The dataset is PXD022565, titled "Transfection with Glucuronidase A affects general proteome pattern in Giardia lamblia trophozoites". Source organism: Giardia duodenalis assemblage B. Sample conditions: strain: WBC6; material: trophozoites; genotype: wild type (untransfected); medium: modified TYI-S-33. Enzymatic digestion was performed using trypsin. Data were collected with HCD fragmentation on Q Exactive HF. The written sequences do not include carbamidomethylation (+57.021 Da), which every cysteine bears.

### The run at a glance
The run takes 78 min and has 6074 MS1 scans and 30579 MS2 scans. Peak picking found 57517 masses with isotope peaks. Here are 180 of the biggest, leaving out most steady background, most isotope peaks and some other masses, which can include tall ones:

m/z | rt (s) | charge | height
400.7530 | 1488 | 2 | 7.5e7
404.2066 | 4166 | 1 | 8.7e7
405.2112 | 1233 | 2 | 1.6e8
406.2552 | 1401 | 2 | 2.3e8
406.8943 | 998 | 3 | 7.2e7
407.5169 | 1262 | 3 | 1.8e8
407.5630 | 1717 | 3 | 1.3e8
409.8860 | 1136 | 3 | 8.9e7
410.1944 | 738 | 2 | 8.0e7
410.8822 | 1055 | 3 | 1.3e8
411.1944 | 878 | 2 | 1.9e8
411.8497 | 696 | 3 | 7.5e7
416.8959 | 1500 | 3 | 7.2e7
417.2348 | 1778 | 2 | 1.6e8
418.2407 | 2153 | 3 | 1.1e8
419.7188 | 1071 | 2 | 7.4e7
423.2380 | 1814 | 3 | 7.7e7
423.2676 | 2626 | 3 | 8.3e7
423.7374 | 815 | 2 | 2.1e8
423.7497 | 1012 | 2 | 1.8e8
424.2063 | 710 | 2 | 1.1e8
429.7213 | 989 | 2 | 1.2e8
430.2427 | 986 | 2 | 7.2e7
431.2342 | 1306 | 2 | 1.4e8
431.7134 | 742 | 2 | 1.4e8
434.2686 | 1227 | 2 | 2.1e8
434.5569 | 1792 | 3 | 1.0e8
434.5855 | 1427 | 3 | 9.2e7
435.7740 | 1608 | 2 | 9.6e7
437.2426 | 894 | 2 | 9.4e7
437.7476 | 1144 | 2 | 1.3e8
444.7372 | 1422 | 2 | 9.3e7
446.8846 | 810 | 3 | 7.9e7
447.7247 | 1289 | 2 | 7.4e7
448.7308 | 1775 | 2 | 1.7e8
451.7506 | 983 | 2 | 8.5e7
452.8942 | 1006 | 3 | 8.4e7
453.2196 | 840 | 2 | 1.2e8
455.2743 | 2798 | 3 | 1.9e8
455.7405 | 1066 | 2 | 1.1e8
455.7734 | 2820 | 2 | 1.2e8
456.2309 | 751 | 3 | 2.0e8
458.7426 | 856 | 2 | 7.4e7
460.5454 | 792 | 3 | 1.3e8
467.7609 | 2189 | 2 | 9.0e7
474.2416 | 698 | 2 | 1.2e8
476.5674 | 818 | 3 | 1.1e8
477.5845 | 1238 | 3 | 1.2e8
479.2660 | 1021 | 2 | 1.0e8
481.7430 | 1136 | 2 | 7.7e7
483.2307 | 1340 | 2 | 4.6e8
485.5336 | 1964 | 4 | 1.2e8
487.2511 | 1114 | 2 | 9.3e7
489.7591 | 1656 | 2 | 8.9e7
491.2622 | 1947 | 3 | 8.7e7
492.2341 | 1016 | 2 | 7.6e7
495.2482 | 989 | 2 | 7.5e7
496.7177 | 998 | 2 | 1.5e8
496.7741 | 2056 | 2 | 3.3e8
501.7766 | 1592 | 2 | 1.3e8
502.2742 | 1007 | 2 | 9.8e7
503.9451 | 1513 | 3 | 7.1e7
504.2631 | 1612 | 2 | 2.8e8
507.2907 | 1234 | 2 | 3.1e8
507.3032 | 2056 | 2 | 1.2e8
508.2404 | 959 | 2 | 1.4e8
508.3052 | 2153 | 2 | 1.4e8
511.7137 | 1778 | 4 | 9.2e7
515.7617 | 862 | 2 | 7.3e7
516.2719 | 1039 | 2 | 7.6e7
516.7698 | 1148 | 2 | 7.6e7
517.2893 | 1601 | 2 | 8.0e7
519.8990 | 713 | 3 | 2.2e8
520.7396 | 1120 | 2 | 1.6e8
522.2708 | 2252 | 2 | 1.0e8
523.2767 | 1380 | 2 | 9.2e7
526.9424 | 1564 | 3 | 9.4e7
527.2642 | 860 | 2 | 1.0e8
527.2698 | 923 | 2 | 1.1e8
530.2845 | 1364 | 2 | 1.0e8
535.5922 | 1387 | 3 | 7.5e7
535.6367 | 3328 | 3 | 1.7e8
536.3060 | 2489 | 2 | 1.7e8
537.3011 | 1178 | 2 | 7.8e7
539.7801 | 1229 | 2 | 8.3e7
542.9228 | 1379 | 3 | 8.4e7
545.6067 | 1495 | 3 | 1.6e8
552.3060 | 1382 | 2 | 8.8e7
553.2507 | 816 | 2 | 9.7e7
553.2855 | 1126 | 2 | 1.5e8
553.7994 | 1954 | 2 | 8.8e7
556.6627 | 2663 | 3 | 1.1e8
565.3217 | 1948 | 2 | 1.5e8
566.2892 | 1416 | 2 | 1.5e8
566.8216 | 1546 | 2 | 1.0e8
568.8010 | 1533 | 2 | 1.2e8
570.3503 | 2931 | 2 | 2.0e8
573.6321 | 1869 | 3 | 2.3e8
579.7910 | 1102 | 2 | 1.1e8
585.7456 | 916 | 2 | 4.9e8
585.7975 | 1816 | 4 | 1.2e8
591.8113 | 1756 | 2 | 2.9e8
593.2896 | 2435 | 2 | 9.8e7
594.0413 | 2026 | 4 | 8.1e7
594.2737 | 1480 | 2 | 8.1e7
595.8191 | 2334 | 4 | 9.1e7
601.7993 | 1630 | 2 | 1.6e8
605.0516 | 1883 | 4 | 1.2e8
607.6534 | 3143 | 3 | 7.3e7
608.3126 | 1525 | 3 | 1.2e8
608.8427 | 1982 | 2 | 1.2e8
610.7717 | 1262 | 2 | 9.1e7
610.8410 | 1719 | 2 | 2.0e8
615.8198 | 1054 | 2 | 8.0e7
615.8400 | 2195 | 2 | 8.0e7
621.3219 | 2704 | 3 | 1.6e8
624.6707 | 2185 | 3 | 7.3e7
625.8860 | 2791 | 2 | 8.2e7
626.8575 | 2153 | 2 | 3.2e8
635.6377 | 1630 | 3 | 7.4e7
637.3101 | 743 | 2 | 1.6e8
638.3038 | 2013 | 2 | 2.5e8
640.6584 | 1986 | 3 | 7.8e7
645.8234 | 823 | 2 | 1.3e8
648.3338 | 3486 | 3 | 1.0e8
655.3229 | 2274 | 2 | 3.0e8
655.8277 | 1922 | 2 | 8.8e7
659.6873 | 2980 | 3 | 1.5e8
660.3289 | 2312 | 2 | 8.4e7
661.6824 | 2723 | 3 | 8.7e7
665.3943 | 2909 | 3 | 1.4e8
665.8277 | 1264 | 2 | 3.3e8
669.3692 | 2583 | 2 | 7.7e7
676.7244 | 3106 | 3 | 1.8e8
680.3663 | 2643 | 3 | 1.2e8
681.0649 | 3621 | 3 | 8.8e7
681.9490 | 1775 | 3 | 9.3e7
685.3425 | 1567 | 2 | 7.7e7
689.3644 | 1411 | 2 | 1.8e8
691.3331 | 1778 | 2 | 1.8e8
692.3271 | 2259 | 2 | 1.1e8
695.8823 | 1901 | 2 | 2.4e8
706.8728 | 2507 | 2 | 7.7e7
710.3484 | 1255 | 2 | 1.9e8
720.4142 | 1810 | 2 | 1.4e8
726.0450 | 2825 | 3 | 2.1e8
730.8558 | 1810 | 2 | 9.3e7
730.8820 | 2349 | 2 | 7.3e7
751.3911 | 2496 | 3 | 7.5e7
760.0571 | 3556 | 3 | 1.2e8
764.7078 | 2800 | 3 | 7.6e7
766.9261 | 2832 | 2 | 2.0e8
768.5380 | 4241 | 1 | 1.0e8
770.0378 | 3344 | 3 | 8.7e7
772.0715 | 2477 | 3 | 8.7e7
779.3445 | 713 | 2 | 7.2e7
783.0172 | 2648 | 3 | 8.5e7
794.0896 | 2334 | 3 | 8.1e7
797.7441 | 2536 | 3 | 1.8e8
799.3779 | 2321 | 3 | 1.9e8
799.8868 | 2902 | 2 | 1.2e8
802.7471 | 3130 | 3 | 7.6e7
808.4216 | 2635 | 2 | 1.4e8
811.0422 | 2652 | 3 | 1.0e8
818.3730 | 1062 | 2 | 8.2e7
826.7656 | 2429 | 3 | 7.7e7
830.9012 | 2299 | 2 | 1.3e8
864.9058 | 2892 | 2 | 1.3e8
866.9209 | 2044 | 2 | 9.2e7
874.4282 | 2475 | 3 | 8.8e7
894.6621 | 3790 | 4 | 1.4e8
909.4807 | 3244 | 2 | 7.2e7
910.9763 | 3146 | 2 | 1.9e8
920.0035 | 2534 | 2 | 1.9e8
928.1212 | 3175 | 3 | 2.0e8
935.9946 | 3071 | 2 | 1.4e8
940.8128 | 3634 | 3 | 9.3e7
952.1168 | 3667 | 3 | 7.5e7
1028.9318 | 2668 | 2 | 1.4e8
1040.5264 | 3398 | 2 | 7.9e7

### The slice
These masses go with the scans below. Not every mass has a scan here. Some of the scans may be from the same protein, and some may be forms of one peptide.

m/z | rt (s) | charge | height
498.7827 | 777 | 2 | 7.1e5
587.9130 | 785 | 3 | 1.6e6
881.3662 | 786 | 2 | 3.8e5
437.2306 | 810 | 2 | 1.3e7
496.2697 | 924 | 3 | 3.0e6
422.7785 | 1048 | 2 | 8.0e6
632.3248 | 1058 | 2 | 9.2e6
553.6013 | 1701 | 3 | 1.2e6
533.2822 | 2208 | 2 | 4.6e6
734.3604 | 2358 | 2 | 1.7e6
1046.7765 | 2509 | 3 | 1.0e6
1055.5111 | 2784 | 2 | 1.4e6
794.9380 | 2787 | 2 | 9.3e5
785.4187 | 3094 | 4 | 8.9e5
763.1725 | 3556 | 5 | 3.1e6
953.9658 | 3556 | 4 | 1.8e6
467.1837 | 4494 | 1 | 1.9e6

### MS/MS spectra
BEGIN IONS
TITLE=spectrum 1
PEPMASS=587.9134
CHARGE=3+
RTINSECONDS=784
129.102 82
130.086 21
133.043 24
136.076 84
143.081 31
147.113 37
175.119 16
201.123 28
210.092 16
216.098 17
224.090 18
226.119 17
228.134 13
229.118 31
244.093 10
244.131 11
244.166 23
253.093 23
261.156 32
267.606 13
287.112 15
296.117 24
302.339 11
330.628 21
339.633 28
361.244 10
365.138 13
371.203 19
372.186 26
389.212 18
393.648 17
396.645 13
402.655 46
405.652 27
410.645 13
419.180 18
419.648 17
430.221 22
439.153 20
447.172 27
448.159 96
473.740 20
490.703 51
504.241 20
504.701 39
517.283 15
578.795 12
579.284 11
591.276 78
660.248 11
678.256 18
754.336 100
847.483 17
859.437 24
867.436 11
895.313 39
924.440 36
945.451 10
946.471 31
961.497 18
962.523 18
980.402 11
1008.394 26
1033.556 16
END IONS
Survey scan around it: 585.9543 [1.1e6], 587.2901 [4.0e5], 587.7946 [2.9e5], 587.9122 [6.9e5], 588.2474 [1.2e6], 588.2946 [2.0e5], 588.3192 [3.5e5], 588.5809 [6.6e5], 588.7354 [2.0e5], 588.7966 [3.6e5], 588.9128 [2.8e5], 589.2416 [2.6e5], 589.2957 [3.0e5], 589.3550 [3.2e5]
Likeliest peptide: HDGHSGSCGLYSDQNK
Match confidence: 99%
Fragment annotation:
* 129.102 = y1-18
* 130.086 = y1-17
* 133.043 = Imm-C(cam)
* 136.076 = Imm-Y
* 147.113 = y1
* 216.098 = internal-DQ-28
* 224.090 = b4^2+
* 244.093 = internal-DQ
* 244.131 = y2-17
* 253.093 = b2
* 261.156 = y2
* 267.606 = b5^2+
* 287.112 = b6-18^2+
* 296.117 = b6^2+
* 330.628 = b7-18^2+
* 339.633 = b7^2+
* 371.203 = y3-18
* 372.186 = y3-17
* 389.212 = y3
* 410.645 = b8-18^2+
* 419.180 = a4
* 419.648 = b8^2+
* 439.153 = b9-18^2+
* 447.172 = b4
* 448.159 = b9^2+
* 504.241 = y4
* 504.701 = b10^2+
* 591.276 = y5
* 660.248 = b7-18
* 678.256 = b7
* 754.336 = y6
* 895.313 = b9
* 924.440 = y8
* 980.402 = a10
* 1008.394 = b10

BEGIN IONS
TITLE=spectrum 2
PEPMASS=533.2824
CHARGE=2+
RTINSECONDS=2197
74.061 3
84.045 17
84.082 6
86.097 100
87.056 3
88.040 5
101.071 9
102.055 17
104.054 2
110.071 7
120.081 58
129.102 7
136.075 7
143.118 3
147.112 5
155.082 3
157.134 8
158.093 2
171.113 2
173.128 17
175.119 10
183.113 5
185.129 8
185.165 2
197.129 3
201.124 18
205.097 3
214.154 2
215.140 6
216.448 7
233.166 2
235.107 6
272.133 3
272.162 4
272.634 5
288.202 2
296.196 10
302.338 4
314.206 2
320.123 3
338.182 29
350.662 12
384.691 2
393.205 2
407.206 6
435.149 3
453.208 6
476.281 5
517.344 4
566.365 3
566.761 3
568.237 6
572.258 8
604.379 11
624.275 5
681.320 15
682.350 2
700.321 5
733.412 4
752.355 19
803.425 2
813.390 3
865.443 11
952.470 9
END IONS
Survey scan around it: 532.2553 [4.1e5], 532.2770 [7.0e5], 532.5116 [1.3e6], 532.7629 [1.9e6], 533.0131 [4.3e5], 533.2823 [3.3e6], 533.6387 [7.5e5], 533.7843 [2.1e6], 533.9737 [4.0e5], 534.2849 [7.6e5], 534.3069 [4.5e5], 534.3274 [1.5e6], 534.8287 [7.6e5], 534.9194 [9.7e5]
Likeliest peptide: LSLALDDYR
Match confidence: 99%
Fragment annotation:
* 86.097 = Imm-L/I
* 88.040 = Imm-D
* 136.075 = Imm-Y
* 157.134 = internal-LA-28
* 158.093 = y1-17
* 173.128 = a2
* 175.119 = y1
* 183.113 = b2-18
* 185.129 = internal-LA
* 201.124 = b2
* 272.162 = internal-SLA
* 296.196 = b3-18
* 314.206 = b3
* 338.182 = y2
* 453.208 = y3
* 568.237 = y4
* 681.320 = y5
* 752.355 = y6
* 865.443 = y7
* 952.470 = y8

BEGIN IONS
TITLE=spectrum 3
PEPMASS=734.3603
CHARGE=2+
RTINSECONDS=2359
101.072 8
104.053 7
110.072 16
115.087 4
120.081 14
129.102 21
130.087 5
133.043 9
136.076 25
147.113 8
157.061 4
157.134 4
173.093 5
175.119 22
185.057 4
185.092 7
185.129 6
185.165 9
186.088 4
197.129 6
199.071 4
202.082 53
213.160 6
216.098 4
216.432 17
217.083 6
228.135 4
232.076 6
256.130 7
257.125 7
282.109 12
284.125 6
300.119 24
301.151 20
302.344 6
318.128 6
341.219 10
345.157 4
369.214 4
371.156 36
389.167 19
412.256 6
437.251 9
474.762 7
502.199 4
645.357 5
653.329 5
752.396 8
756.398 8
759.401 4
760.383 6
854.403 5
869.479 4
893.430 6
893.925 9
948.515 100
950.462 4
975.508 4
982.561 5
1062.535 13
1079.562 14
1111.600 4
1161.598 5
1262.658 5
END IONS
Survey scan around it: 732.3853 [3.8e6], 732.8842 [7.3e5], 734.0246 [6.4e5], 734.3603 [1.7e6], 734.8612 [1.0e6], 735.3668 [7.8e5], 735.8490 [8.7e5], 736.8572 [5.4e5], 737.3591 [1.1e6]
Likeliest peptide: DTTAMPVVTDYVR
Match confidence: 99%
Fragment annotation:
* 104.053 = Imm-M
* 136.076 = Imm-Y
* 173.093 = internal-TA
* 175.119 = y1
* 197.129 = internal-PV
* 199.071 = b2-18
* 217.083 = b2
* 300.119 = b3-18
* 318.128 = b3
* 371.156 = b4-18
* 389.167 = b4
* 437.251 = y3
* 474.762 = y8^2+
* 502.199 = b5-18
* 653.329 = y5
* 752.396 = y6
* 948.515 = y8
* 1062.535 = y9-17
* 1079.562 = y9

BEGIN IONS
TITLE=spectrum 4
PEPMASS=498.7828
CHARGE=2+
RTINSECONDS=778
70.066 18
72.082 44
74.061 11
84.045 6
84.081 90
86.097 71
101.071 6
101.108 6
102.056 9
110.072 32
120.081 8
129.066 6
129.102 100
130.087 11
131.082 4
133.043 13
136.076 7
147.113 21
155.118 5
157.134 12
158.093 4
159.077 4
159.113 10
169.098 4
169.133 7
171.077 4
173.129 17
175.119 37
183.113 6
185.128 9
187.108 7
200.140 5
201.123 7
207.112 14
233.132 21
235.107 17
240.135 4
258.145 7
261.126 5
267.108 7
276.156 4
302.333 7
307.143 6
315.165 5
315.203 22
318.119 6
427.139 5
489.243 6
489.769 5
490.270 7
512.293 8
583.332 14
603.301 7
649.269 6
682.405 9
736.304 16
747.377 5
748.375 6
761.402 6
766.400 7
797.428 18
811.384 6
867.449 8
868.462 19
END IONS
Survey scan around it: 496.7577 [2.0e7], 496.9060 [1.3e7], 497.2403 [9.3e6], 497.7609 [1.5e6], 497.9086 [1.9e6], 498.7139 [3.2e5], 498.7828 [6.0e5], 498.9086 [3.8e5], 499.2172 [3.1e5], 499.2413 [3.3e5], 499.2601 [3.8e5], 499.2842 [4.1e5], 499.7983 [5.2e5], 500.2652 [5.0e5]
Likeliest peptide: KADVASLHR
Match confidence: 99%
Protein: Alpha-snap (QR46_2819, A0A132NT14)
Fragment annotation:
* 72.082 = Imm-V
* 84.081 = Imm-K-17
* 86.097 = Imm-L/I
* 101.108 = a1
* 110.072 = Imm-H
* 158.093 = y1-17
* 175.119 = y1
* 183.113 = b2-17
* 200.140 = b2
* 240.135 = internal-VAS-18
* 258.145 = internal-VAS
* 315.165 = b3
* 490.270 = p-17^2+
* 512.293 = y4
* 583.332 = y5
* 682.405 = y6
* 797.428 = y7
* 868.462 = y8

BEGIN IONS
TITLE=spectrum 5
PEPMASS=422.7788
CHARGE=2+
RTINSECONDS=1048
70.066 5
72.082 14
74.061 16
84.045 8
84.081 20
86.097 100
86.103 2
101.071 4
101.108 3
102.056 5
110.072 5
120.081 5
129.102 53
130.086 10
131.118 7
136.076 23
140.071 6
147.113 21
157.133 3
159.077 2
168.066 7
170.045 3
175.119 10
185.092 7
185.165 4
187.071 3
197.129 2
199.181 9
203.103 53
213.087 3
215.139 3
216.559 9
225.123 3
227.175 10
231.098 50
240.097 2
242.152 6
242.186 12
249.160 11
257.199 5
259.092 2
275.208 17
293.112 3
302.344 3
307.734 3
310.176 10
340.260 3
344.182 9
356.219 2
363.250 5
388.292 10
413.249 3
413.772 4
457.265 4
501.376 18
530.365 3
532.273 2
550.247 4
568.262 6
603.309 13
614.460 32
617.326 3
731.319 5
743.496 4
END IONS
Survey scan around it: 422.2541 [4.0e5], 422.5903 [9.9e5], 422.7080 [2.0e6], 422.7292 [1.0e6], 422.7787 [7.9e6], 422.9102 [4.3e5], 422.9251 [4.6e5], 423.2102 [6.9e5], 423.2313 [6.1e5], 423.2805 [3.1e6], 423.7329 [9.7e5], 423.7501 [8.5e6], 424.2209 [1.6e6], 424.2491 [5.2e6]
Likeliest peptide: TEILIKK
Match confidence: 98%
Protein: Uncharacterized protein (QR46_4379, A0A132NNR0)
Fragment annotation:
* 74.061 = a1
* 84.045 = Imm-E-18
* 84.081 = Imm-K-17
* 86.097 = Imm-L/I
* 101.108 = Imm-K
* 102.056 = Imm-E
* 129.102 = y1-18
* 130.086 = y1-17
* 147.113 = y1
* 199.181 = internal-IL-28
* 203.103 = a2
* 213.087 = b2-18
* 227.175 = internal-IL
* 231.098 = b2
* 242.186 = internal-IK
* 257.199 = y2-18
* 275.208 = y2
* 307.734 = y5^2+
* 340.260 = internal-ILI
* 344.182 = b3
* 356.219 = internal-EIL
* 363.250 = y6-18^2+
* 388.292 = y3
* 413.772 = p-18^2+
* 457.265 = b4
* 501.376 = y4
* 614.460 = y5
* 743.496 = y6

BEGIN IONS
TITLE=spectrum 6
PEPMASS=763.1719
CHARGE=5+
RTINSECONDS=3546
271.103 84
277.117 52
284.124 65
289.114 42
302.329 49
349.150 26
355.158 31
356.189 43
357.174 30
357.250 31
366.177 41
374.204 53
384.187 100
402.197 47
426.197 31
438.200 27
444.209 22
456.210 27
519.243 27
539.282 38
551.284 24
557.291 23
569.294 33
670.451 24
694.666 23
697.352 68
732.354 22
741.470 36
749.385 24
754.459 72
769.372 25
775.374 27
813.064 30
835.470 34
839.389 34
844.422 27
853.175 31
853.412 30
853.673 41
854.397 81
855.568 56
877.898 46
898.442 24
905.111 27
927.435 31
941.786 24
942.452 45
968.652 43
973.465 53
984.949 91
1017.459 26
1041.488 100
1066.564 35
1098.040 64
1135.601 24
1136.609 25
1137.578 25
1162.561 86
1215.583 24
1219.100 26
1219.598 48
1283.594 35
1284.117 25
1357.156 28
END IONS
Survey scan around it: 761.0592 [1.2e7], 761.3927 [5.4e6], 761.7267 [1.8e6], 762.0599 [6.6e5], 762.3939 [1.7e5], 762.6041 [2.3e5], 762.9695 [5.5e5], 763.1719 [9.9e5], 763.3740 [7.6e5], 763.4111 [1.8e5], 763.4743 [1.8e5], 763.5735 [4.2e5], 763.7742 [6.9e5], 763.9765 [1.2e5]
Likeliest peptide: GSGSIPADATLQFEIELLDVVEKDHEYPHTNEEK picked at isotope +1
Match confidence: 85%
Not ruled out: anything else, probability 15%
Fragment annotation:
* 271.103 = b4-18
* 277.117 = internal-FE
* 284.124 = internal-PAD
* 289.114 = b4
* 355.158 = internal-PADA
* 374.204 = a5
* 384.187 = b5-18
* 402.197 = b5
* 456.210 = internal-PADAT
* 519.243 = y4
* 569.294 = internal-PADATL
* 694.666 = y17^3+
* 732.354 = y18^3+
* 775.374 = y19^3+
* 813.064 = y20^3+
* 839.389 = b10-18
* 854.397 = y7
* 877.898 = y14^2+
* 905.111 = y22^3+
* 927.435 = y15^2+
* 984.949 = y16^2+
* 1017.459 = y8
* 1041.488 = y17^2+
* 1098.040 = y18^2+
* 1162.561 = y19^2+
* 1219.100 = y20^2+
* 1219.598 = y20^2+ M+1
* 1283.594 = y21^2+
* 1357.156 = y22^2+

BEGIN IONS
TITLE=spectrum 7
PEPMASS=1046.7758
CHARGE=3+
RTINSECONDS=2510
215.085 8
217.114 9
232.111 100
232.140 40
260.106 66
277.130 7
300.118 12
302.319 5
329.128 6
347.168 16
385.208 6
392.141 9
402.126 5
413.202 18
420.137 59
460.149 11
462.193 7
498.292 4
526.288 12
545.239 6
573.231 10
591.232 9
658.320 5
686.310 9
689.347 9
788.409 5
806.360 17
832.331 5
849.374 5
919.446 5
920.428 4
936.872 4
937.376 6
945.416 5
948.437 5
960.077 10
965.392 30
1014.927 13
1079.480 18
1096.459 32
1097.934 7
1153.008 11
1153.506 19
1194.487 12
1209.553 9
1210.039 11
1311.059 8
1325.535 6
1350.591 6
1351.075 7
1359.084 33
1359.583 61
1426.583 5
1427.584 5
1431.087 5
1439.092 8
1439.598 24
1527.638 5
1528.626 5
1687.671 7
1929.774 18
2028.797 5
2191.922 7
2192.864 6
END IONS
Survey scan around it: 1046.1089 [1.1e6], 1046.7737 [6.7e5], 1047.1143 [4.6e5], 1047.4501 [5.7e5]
Likeliest peptide: CVCPSDLIYVGGQCTTMDCISKEDDGR picked at isotope +2
Match confidence: 99%
Fragment annotation:
* 232.111 = a2
* 232.140 = y2
* 260.106 = b2
* 300.118 = internal-PSD
* 347.168 = y3
* 392.141 = a3
* 402.126 = b3-18
* 413.202 = internal-PSDL
* 420.137 = b3
* 460.149 = internal-CPSD
* 462.193 = y4
* 526.288 = internal-PSDLI
* 573.231 = y5-18
* 591.232 = y5
* 689.347 = internal-PSDLIY
* 806.360 = y7
* 832.331 = b7
* 919.446 = y8
* 936.872 = y16^2+
* 937.376 = y16^2+ M+1
* 945.416 = b8
* 965.392 = y17^2+
* 1014.927 = y18^2+
* 1079.480 = y9
* 1096.459 = y19^2+
* 1153.008 = y20^2+
* 1153.506 = y20^2+ M+1
* 1194.487 = y10
* 1209.553 = y21^2+
* 1325.535 = y11
* 1350.591 = y24-17^2+
* 1359.084 = y24^2+
* 1359.583 = y24^2+ M+1
* 1426.583 = y12
* 1427.584 = y12 M+1
* 1439.092 = y25^2+
* 1439.598 = y25^2+ M+1
* 1527.638 = y13
* 1687.671 = y14
* 1929.774 = y17
* 2191.922 = y19

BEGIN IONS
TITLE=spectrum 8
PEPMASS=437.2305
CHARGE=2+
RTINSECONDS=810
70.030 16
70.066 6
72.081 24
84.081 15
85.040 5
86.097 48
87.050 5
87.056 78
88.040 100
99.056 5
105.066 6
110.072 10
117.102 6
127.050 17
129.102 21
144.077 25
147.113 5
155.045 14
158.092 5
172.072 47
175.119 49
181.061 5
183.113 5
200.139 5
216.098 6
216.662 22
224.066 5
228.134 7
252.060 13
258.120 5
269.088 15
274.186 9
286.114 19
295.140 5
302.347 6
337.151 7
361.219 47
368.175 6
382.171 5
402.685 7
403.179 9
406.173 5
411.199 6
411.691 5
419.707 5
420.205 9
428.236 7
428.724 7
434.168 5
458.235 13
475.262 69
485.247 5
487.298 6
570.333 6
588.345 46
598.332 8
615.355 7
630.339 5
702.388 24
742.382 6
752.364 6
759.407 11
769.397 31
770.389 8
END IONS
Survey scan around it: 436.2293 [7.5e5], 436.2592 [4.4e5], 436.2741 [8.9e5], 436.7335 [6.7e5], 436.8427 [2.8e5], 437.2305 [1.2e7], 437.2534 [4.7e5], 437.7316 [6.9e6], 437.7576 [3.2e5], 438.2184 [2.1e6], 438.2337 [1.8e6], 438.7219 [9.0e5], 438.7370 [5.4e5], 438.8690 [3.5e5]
Likeliest peptide: NGNLNSVR
Match confidence: 99%
Fragment annotation:
* 72.081 = Imm-V
* 86.097 = Imm-L/I
* 87.056 = a1
* 144.077 = a2
* 155.045 = b2-17
* 158.092 = y1-17
* 172.072 = b2
* 175.119 = y1
* 200.139 = internal-NL-28
* 228.134 = internal-NL
* 258.120 = a3
* 269.088 = b3-17
* 274.186 = y2
* 286.114 = b3
* 361.219 = y3
* 382.171 = b4-17
* 458.235 = y4-17
* 475.262 = y4
* 570.333 = y5-18
* 588.345 = y5
* 702.388 = y6
* 742.382 = y7-17
* 759.407 = y7

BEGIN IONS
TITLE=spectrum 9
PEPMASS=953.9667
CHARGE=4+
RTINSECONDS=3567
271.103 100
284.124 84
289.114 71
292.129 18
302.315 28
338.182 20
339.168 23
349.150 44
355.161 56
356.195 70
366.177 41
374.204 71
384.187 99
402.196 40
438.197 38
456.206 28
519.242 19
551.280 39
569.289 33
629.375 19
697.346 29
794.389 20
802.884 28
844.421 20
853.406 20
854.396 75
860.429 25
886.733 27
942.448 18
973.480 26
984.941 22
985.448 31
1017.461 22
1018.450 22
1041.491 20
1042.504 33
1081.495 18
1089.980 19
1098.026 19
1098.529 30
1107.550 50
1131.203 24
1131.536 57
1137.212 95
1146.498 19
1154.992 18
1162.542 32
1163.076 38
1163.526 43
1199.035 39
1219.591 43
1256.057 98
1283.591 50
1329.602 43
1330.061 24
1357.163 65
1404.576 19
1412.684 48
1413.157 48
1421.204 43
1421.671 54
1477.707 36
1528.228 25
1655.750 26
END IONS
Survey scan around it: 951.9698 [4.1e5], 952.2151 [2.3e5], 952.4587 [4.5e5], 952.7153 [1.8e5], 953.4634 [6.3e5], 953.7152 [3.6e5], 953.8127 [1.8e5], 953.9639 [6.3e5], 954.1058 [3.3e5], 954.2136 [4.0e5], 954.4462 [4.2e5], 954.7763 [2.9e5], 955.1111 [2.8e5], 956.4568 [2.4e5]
Likeliest peptide: GSGSIPADATLQFEIELLDVVEKDHEYPHTNEEK picked at isotope +2
Match confidence: 90%
Fragment annotation:
* 271.103 = b4-18
* 284.124 = internal-PAD
* 289.114 = b4
* 355.161 = internal-PADA
* 374.204 = a5
* 384.187 = b5-18
* 402.196 = b5
* 456.206 = internal-PADAT
* 519.242 = y4
* 569.289 = internal-PADATL
* 854.396 = y7
* 984.941 = y16^2+
* 985.448 = y16^2+ M+1
* 1017.461 = y8
* 1041.491 = y17^2+
* 1081.495 = b12-17
* 1098.026 = y18^2+
* 1098.529 = b12
* 1137.212 = y29^3+
* 1146.498 = y9
* 1162.542 = y19^2+
* 1357.163 = y22^2+
* 1412.684 = y23-17^2+
* 1421.204 = y23^2+
* 1477.707 = y24^2+
* 1528.228 = y25^2+
* 1655.750 = y13

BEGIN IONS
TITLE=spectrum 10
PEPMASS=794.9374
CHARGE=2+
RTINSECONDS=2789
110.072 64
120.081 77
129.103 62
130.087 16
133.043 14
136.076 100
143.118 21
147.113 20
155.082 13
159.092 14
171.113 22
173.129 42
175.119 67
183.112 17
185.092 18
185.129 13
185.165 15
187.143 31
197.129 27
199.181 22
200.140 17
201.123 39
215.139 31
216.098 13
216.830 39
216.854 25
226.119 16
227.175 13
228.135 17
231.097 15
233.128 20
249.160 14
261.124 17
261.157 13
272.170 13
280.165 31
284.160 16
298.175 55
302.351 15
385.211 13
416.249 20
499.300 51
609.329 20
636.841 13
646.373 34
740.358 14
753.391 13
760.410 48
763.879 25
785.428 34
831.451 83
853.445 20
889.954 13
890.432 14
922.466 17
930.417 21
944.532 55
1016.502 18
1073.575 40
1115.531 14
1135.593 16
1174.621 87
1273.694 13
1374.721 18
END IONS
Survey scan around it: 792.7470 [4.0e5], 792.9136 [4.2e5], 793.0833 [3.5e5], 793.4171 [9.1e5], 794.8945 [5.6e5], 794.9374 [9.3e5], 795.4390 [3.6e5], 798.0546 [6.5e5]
Likeliest peptide: ITTVTELANFPNLR
Match confidence: 99%
Fragment annotation:
* 120.081 = Imm-F
* 175.119 = y1
* 187.143 = a2
* 197.129 = b2-18
* 215.139 = b2
* 298.175 = b3-18
* 499.300 = y4
* 646.373 = y5
* 760.410 = y6
* 831.451 = y7
* 944.532 = y8
* 1073.575 = y9
* 1174.621 = y10
* 1273.694 = y11

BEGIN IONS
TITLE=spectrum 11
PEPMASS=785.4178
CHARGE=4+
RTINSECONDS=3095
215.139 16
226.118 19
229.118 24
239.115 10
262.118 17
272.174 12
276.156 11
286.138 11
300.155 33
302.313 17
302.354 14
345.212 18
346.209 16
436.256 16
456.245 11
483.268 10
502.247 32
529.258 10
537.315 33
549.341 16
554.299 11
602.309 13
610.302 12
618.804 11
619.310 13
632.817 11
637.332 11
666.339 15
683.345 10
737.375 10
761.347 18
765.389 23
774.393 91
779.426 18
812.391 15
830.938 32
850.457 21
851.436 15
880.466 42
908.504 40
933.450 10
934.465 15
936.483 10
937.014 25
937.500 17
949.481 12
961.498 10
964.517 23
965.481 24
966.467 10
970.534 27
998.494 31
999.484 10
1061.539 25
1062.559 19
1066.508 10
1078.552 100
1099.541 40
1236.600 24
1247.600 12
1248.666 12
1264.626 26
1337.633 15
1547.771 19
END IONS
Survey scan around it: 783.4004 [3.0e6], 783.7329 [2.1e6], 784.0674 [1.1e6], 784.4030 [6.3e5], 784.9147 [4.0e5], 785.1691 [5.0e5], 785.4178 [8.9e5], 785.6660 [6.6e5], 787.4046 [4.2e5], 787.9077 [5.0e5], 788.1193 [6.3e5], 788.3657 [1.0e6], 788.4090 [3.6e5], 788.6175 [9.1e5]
Likeliest peptide: IPPQLTEANNWLVLPLTHTSVEEAHQAK picked at isotope +2
Match confidence: 98%
Protein: Uncharacterized protein (QR46_4379, A0A132NNR0)
Fragment annotation:
* 215.139 = internal-LT
* 226.118 = internal-PQ
* 229.118 = internal-VE
* 239.115 = internal-TH
* 346.209 = y3
* 436.256 = b4
* 483.268 = y4
* 549.341 = b5
* 554.299 = y5
* 618.804 = y11^2+
* 619.310 = y11^2+ M+1
* 637.332 = internal-PLTHTS
* 683.345 = y6
* 765.389 = y14-18^2+
* 774.393 = y14^2+
* 779.426 = b7
* 812.391 = y7
* 830.938 = y15^2+
* 850.457 = b8
* 880.466 = y16^2+
* 937.014 = y17^2+
* 964.517 = b9
* 998.494 = y9
* 1061.539 = b10-17
* 1078.552 = b10
* 1099.541 = y10
* 1236.600 = y11
* 1247.600 = b11-17
* 1264.626 = b11
* 1337.633 = y12
* 1547.771 = y14

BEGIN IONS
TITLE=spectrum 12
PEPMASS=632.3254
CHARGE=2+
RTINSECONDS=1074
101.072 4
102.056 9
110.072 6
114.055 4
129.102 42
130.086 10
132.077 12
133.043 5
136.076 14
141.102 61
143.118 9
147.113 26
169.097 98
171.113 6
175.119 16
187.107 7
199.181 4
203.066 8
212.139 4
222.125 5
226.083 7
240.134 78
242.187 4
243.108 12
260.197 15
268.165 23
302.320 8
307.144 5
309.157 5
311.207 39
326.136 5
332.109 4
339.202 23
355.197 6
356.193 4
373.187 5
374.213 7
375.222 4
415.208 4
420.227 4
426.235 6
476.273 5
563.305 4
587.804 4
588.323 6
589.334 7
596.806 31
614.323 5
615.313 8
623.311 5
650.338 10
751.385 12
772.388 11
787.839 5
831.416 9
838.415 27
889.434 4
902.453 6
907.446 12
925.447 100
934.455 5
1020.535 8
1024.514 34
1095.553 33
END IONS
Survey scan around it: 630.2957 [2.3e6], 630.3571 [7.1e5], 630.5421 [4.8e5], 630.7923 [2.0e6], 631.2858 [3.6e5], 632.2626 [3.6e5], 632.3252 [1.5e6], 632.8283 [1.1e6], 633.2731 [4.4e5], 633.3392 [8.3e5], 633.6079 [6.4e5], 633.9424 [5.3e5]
Likeliest peptide: APAVSSTSSSELK
Match confidence: 99%
Fragment annotation:
* 102.056 = Imm-E
* 129.102 = y1-18
* 130.086 = y1-17
* 141.102 = a2
* 143.118 = internal-AV-28
* 147.113 = y1
* 169.097 = b2
* 171.113 = internal-AV
* 187.107 = internal-VS
* 212.139 = a3
* 222.125 = b3-18
* 240.134 = b3
* 242.187 = y2-18
* 260.197 = y2
* 268.165 = internal-PAV
* 311.207 = a4
* 339.202 = b4
* 355.197 = internal-PAVS
* 426.235 = b5
* 476.273 = y4
* 563.305 = y5
* 587.804 = y12-18^2+
* 596.806 = y12^2+
* 650.338 = y6
* 751.385 = y7
* 838.415 = y8
* 925.447 = y9
* 1024.514 = y10
* 1095.553 = y11

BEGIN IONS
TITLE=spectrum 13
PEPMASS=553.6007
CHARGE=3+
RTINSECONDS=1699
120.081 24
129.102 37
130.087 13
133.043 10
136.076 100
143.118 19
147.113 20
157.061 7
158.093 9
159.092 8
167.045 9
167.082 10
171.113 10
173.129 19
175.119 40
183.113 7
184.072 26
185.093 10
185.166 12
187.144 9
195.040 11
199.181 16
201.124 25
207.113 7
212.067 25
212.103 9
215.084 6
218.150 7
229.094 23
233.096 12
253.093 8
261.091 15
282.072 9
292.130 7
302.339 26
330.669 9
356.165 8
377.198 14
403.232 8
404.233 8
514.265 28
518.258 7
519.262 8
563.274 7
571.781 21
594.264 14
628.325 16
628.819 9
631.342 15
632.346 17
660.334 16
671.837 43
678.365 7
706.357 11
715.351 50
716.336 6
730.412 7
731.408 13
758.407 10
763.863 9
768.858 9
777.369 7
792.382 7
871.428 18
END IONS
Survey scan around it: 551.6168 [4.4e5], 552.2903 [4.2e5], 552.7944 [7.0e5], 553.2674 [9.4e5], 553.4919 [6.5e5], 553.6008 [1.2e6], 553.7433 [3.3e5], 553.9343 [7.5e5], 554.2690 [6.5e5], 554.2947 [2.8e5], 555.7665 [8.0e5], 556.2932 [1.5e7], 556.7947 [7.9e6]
Likeliest peptide: NNSSLDRPNPWMAR picked at isotope +1
Match confidence: 99%
Fragment annotation:
* 158.093 = y1-17
* 159.092 = Imm-W
* 175.119 = y1
* 212.067 = b2-17
* 229.094 = b2
* 330.669 = y5^2+
* 377.198 = y3
* 514.265 = y8^2+
* 563.274 = y4
* 571.781 = y9^2+
* 628.325 = y10^2+
* 660.334 = y5
* 671.837 = y11^2+
* 706.357 = y12-18^2+
* 715.351 = y12^2+
* 763.863 = y13-17^2+
* 871.428 = y7

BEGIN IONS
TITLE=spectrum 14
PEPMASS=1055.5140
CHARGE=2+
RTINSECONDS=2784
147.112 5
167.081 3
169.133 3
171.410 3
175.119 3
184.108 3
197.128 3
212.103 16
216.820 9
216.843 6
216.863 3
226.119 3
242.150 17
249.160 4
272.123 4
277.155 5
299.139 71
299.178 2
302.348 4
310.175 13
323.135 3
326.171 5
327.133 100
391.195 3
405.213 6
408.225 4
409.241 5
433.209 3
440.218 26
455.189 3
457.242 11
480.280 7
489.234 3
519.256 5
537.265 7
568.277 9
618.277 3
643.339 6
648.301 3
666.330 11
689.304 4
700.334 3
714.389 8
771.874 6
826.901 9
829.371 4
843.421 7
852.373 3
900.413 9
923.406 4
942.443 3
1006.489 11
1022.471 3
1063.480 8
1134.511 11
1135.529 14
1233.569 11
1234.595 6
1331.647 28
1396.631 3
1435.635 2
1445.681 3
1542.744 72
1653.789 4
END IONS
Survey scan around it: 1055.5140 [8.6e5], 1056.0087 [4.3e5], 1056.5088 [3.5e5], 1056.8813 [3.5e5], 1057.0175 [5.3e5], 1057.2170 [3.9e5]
Likeliest peptide: YYLQPNPVEYEAYAVYK
Match confidence: 99%
Fragment annotation:
* 147.112 = y1
* 169.133 = internal-PV-28
* 184.108 = internal-PN-28
* 197.128 = internal-PV
* 212.103 = internal-PN
* 226.119 = internal-QP
* 242.150 = internal-LQ
* 249.160 = internal-YL-28
* 277.155 = internal-YL
* 299.139 = a2
* 310.175 = y2
* 326.171 = internal-PVE
* 327.133 = b2
* 405.213 = internal-YLQ
* 408.225 = internal-PNPV
* 409.241 = y3
* 440.218 = b3
* 480.280 = y4
* 489.234 = internal-PVEY
* 537.265 = internal-PNPVE
* 568.277 = b4
* 618.277 = internal-PVEYE
* 643.339 = y5
* 648.301 = b5-17
* 666.330 = y11^2+
* 771.874 = y13^2+
* 826.901 = y14-18^2+
* 843.421 = y7
* 1006.489 = y8
* 1135.529 = y9
* 1234.595 = y10
* 1331.647 = y11
* 1396.631 = b11
* 1445.681 = y12
* 1542.744 = y13
* 1653.789 = y14-17

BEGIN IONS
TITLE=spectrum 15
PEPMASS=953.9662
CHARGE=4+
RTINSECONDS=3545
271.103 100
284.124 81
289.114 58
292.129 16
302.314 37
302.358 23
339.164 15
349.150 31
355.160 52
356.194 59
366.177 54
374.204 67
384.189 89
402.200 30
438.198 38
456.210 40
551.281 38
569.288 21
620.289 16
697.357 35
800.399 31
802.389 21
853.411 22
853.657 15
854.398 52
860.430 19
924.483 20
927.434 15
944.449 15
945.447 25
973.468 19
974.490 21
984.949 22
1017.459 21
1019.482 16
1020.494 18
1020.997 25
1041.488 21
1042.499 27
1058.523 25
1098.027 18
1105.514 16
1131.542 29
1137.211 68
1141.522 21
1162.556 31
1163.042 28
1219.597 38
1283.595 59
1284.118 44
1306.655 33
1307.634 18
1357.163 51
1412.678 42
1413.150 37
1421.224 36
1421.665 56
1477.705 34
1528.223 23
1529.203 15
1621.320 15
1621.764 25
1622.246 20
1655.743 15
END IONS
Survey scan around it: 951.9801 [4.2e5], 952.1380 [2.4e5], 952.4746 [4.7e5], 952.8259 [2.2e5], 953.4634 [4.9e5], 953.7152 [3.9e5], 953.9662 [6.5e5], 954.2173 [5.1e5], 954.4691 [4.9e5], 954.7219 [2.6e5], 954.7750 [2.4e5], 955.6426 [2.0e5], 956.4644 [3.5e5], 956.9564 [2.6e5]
Likeliest peptide: GSGSIPADATLQFEIELLDVVEKDHEYPHTNEEK picked at isotope +2
Match confidence: 85%
Not ruled out: anything else, probability 15%
Fragment annotation:
* 271.103 = b4-18
* 284.124 = internal-PAD
* 289.114 = b4
* 355.160 = internal-PADA
* 374.204 = a5
* 384.189 = b5-18
* 402.200 = b5
* 456.210 = internal-PADAT
* 569.288 = internal-PADATL
* 620.289 = y5
* 854.398 = y7
* 927.434 = y15^2+
* 984.949 = y16^2+
* 1017.459 = y8
* 1041.488 = y17^2+
* 1098.027 = y18^2+
* 1137.211 = y29^3+
* 1162.556 = y19^2+
* 1283.595 = y21^2+
* 1357.163 = y22^2+
* 1412.678 = y23-17^2+
* 1477.705 = y24^2+
* 1528.223 = y25^2+
* 1655.743 = y13

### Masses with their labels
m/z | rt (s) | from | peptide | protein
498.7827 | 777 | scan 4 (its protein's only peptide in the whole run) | KADVASLHR | Alpha-snap (A0A132NT14) (rests on one peptide)
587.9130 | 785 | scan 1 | HDGHSGSCGLYSDQNK | -
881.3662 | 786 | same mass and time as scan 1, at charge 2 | HDGHSGSCGLYSDQNK | -
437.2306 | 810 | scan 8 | NGNLNSVR | -
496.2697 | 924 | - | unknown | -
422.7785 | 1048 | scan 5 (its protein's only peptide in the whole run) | TEILIKK | Uncharacterized protein (A0A132NNR0) (rests on one peptide)
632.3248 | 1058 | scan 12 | APAVSSTSSSELK | -
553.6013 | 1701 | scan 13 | NNSSLDRPNPWMAR picked at isotope +1 | -
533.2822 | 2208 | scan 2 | LSLALDDYR | -
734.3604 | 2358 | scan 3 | DTTAMPVVTDYVR | -
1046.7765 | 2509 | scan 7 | CVCPSDLIYVGGQCTTMDCISKEDDGR picked at isotope +2 | -
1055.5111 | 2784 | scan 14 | YYLQPNPVEYEAYAVYK | -
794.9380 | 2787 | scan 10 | ITTVTELANFPNLR | -
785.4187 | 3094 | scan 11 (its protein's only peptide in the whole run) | IPPQLTEANNWLVLPLTHTSVEEAHQAK picked at isotope +2 | Uncharacterized protein (A0A132NNR0) (rests on one peptide)
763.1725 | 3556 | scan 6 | GSGSIPADATLQFEIELLDVVEKDHEYPHTNEEK picked at isotope +1 | -
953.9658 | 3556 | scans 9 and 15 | GSGSIPADATLQFEIELLDVVEKDHEYPHTNEEK picked at isotope +2 | -
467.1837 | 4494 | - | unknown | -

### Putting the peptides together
- Scans 5 and 11: 2 peptides of Uncharacterized protein (QR46_4379, A0A132NNR0). These scans cover residues 1240-1246 and 1323-1350 of its 2421 residues.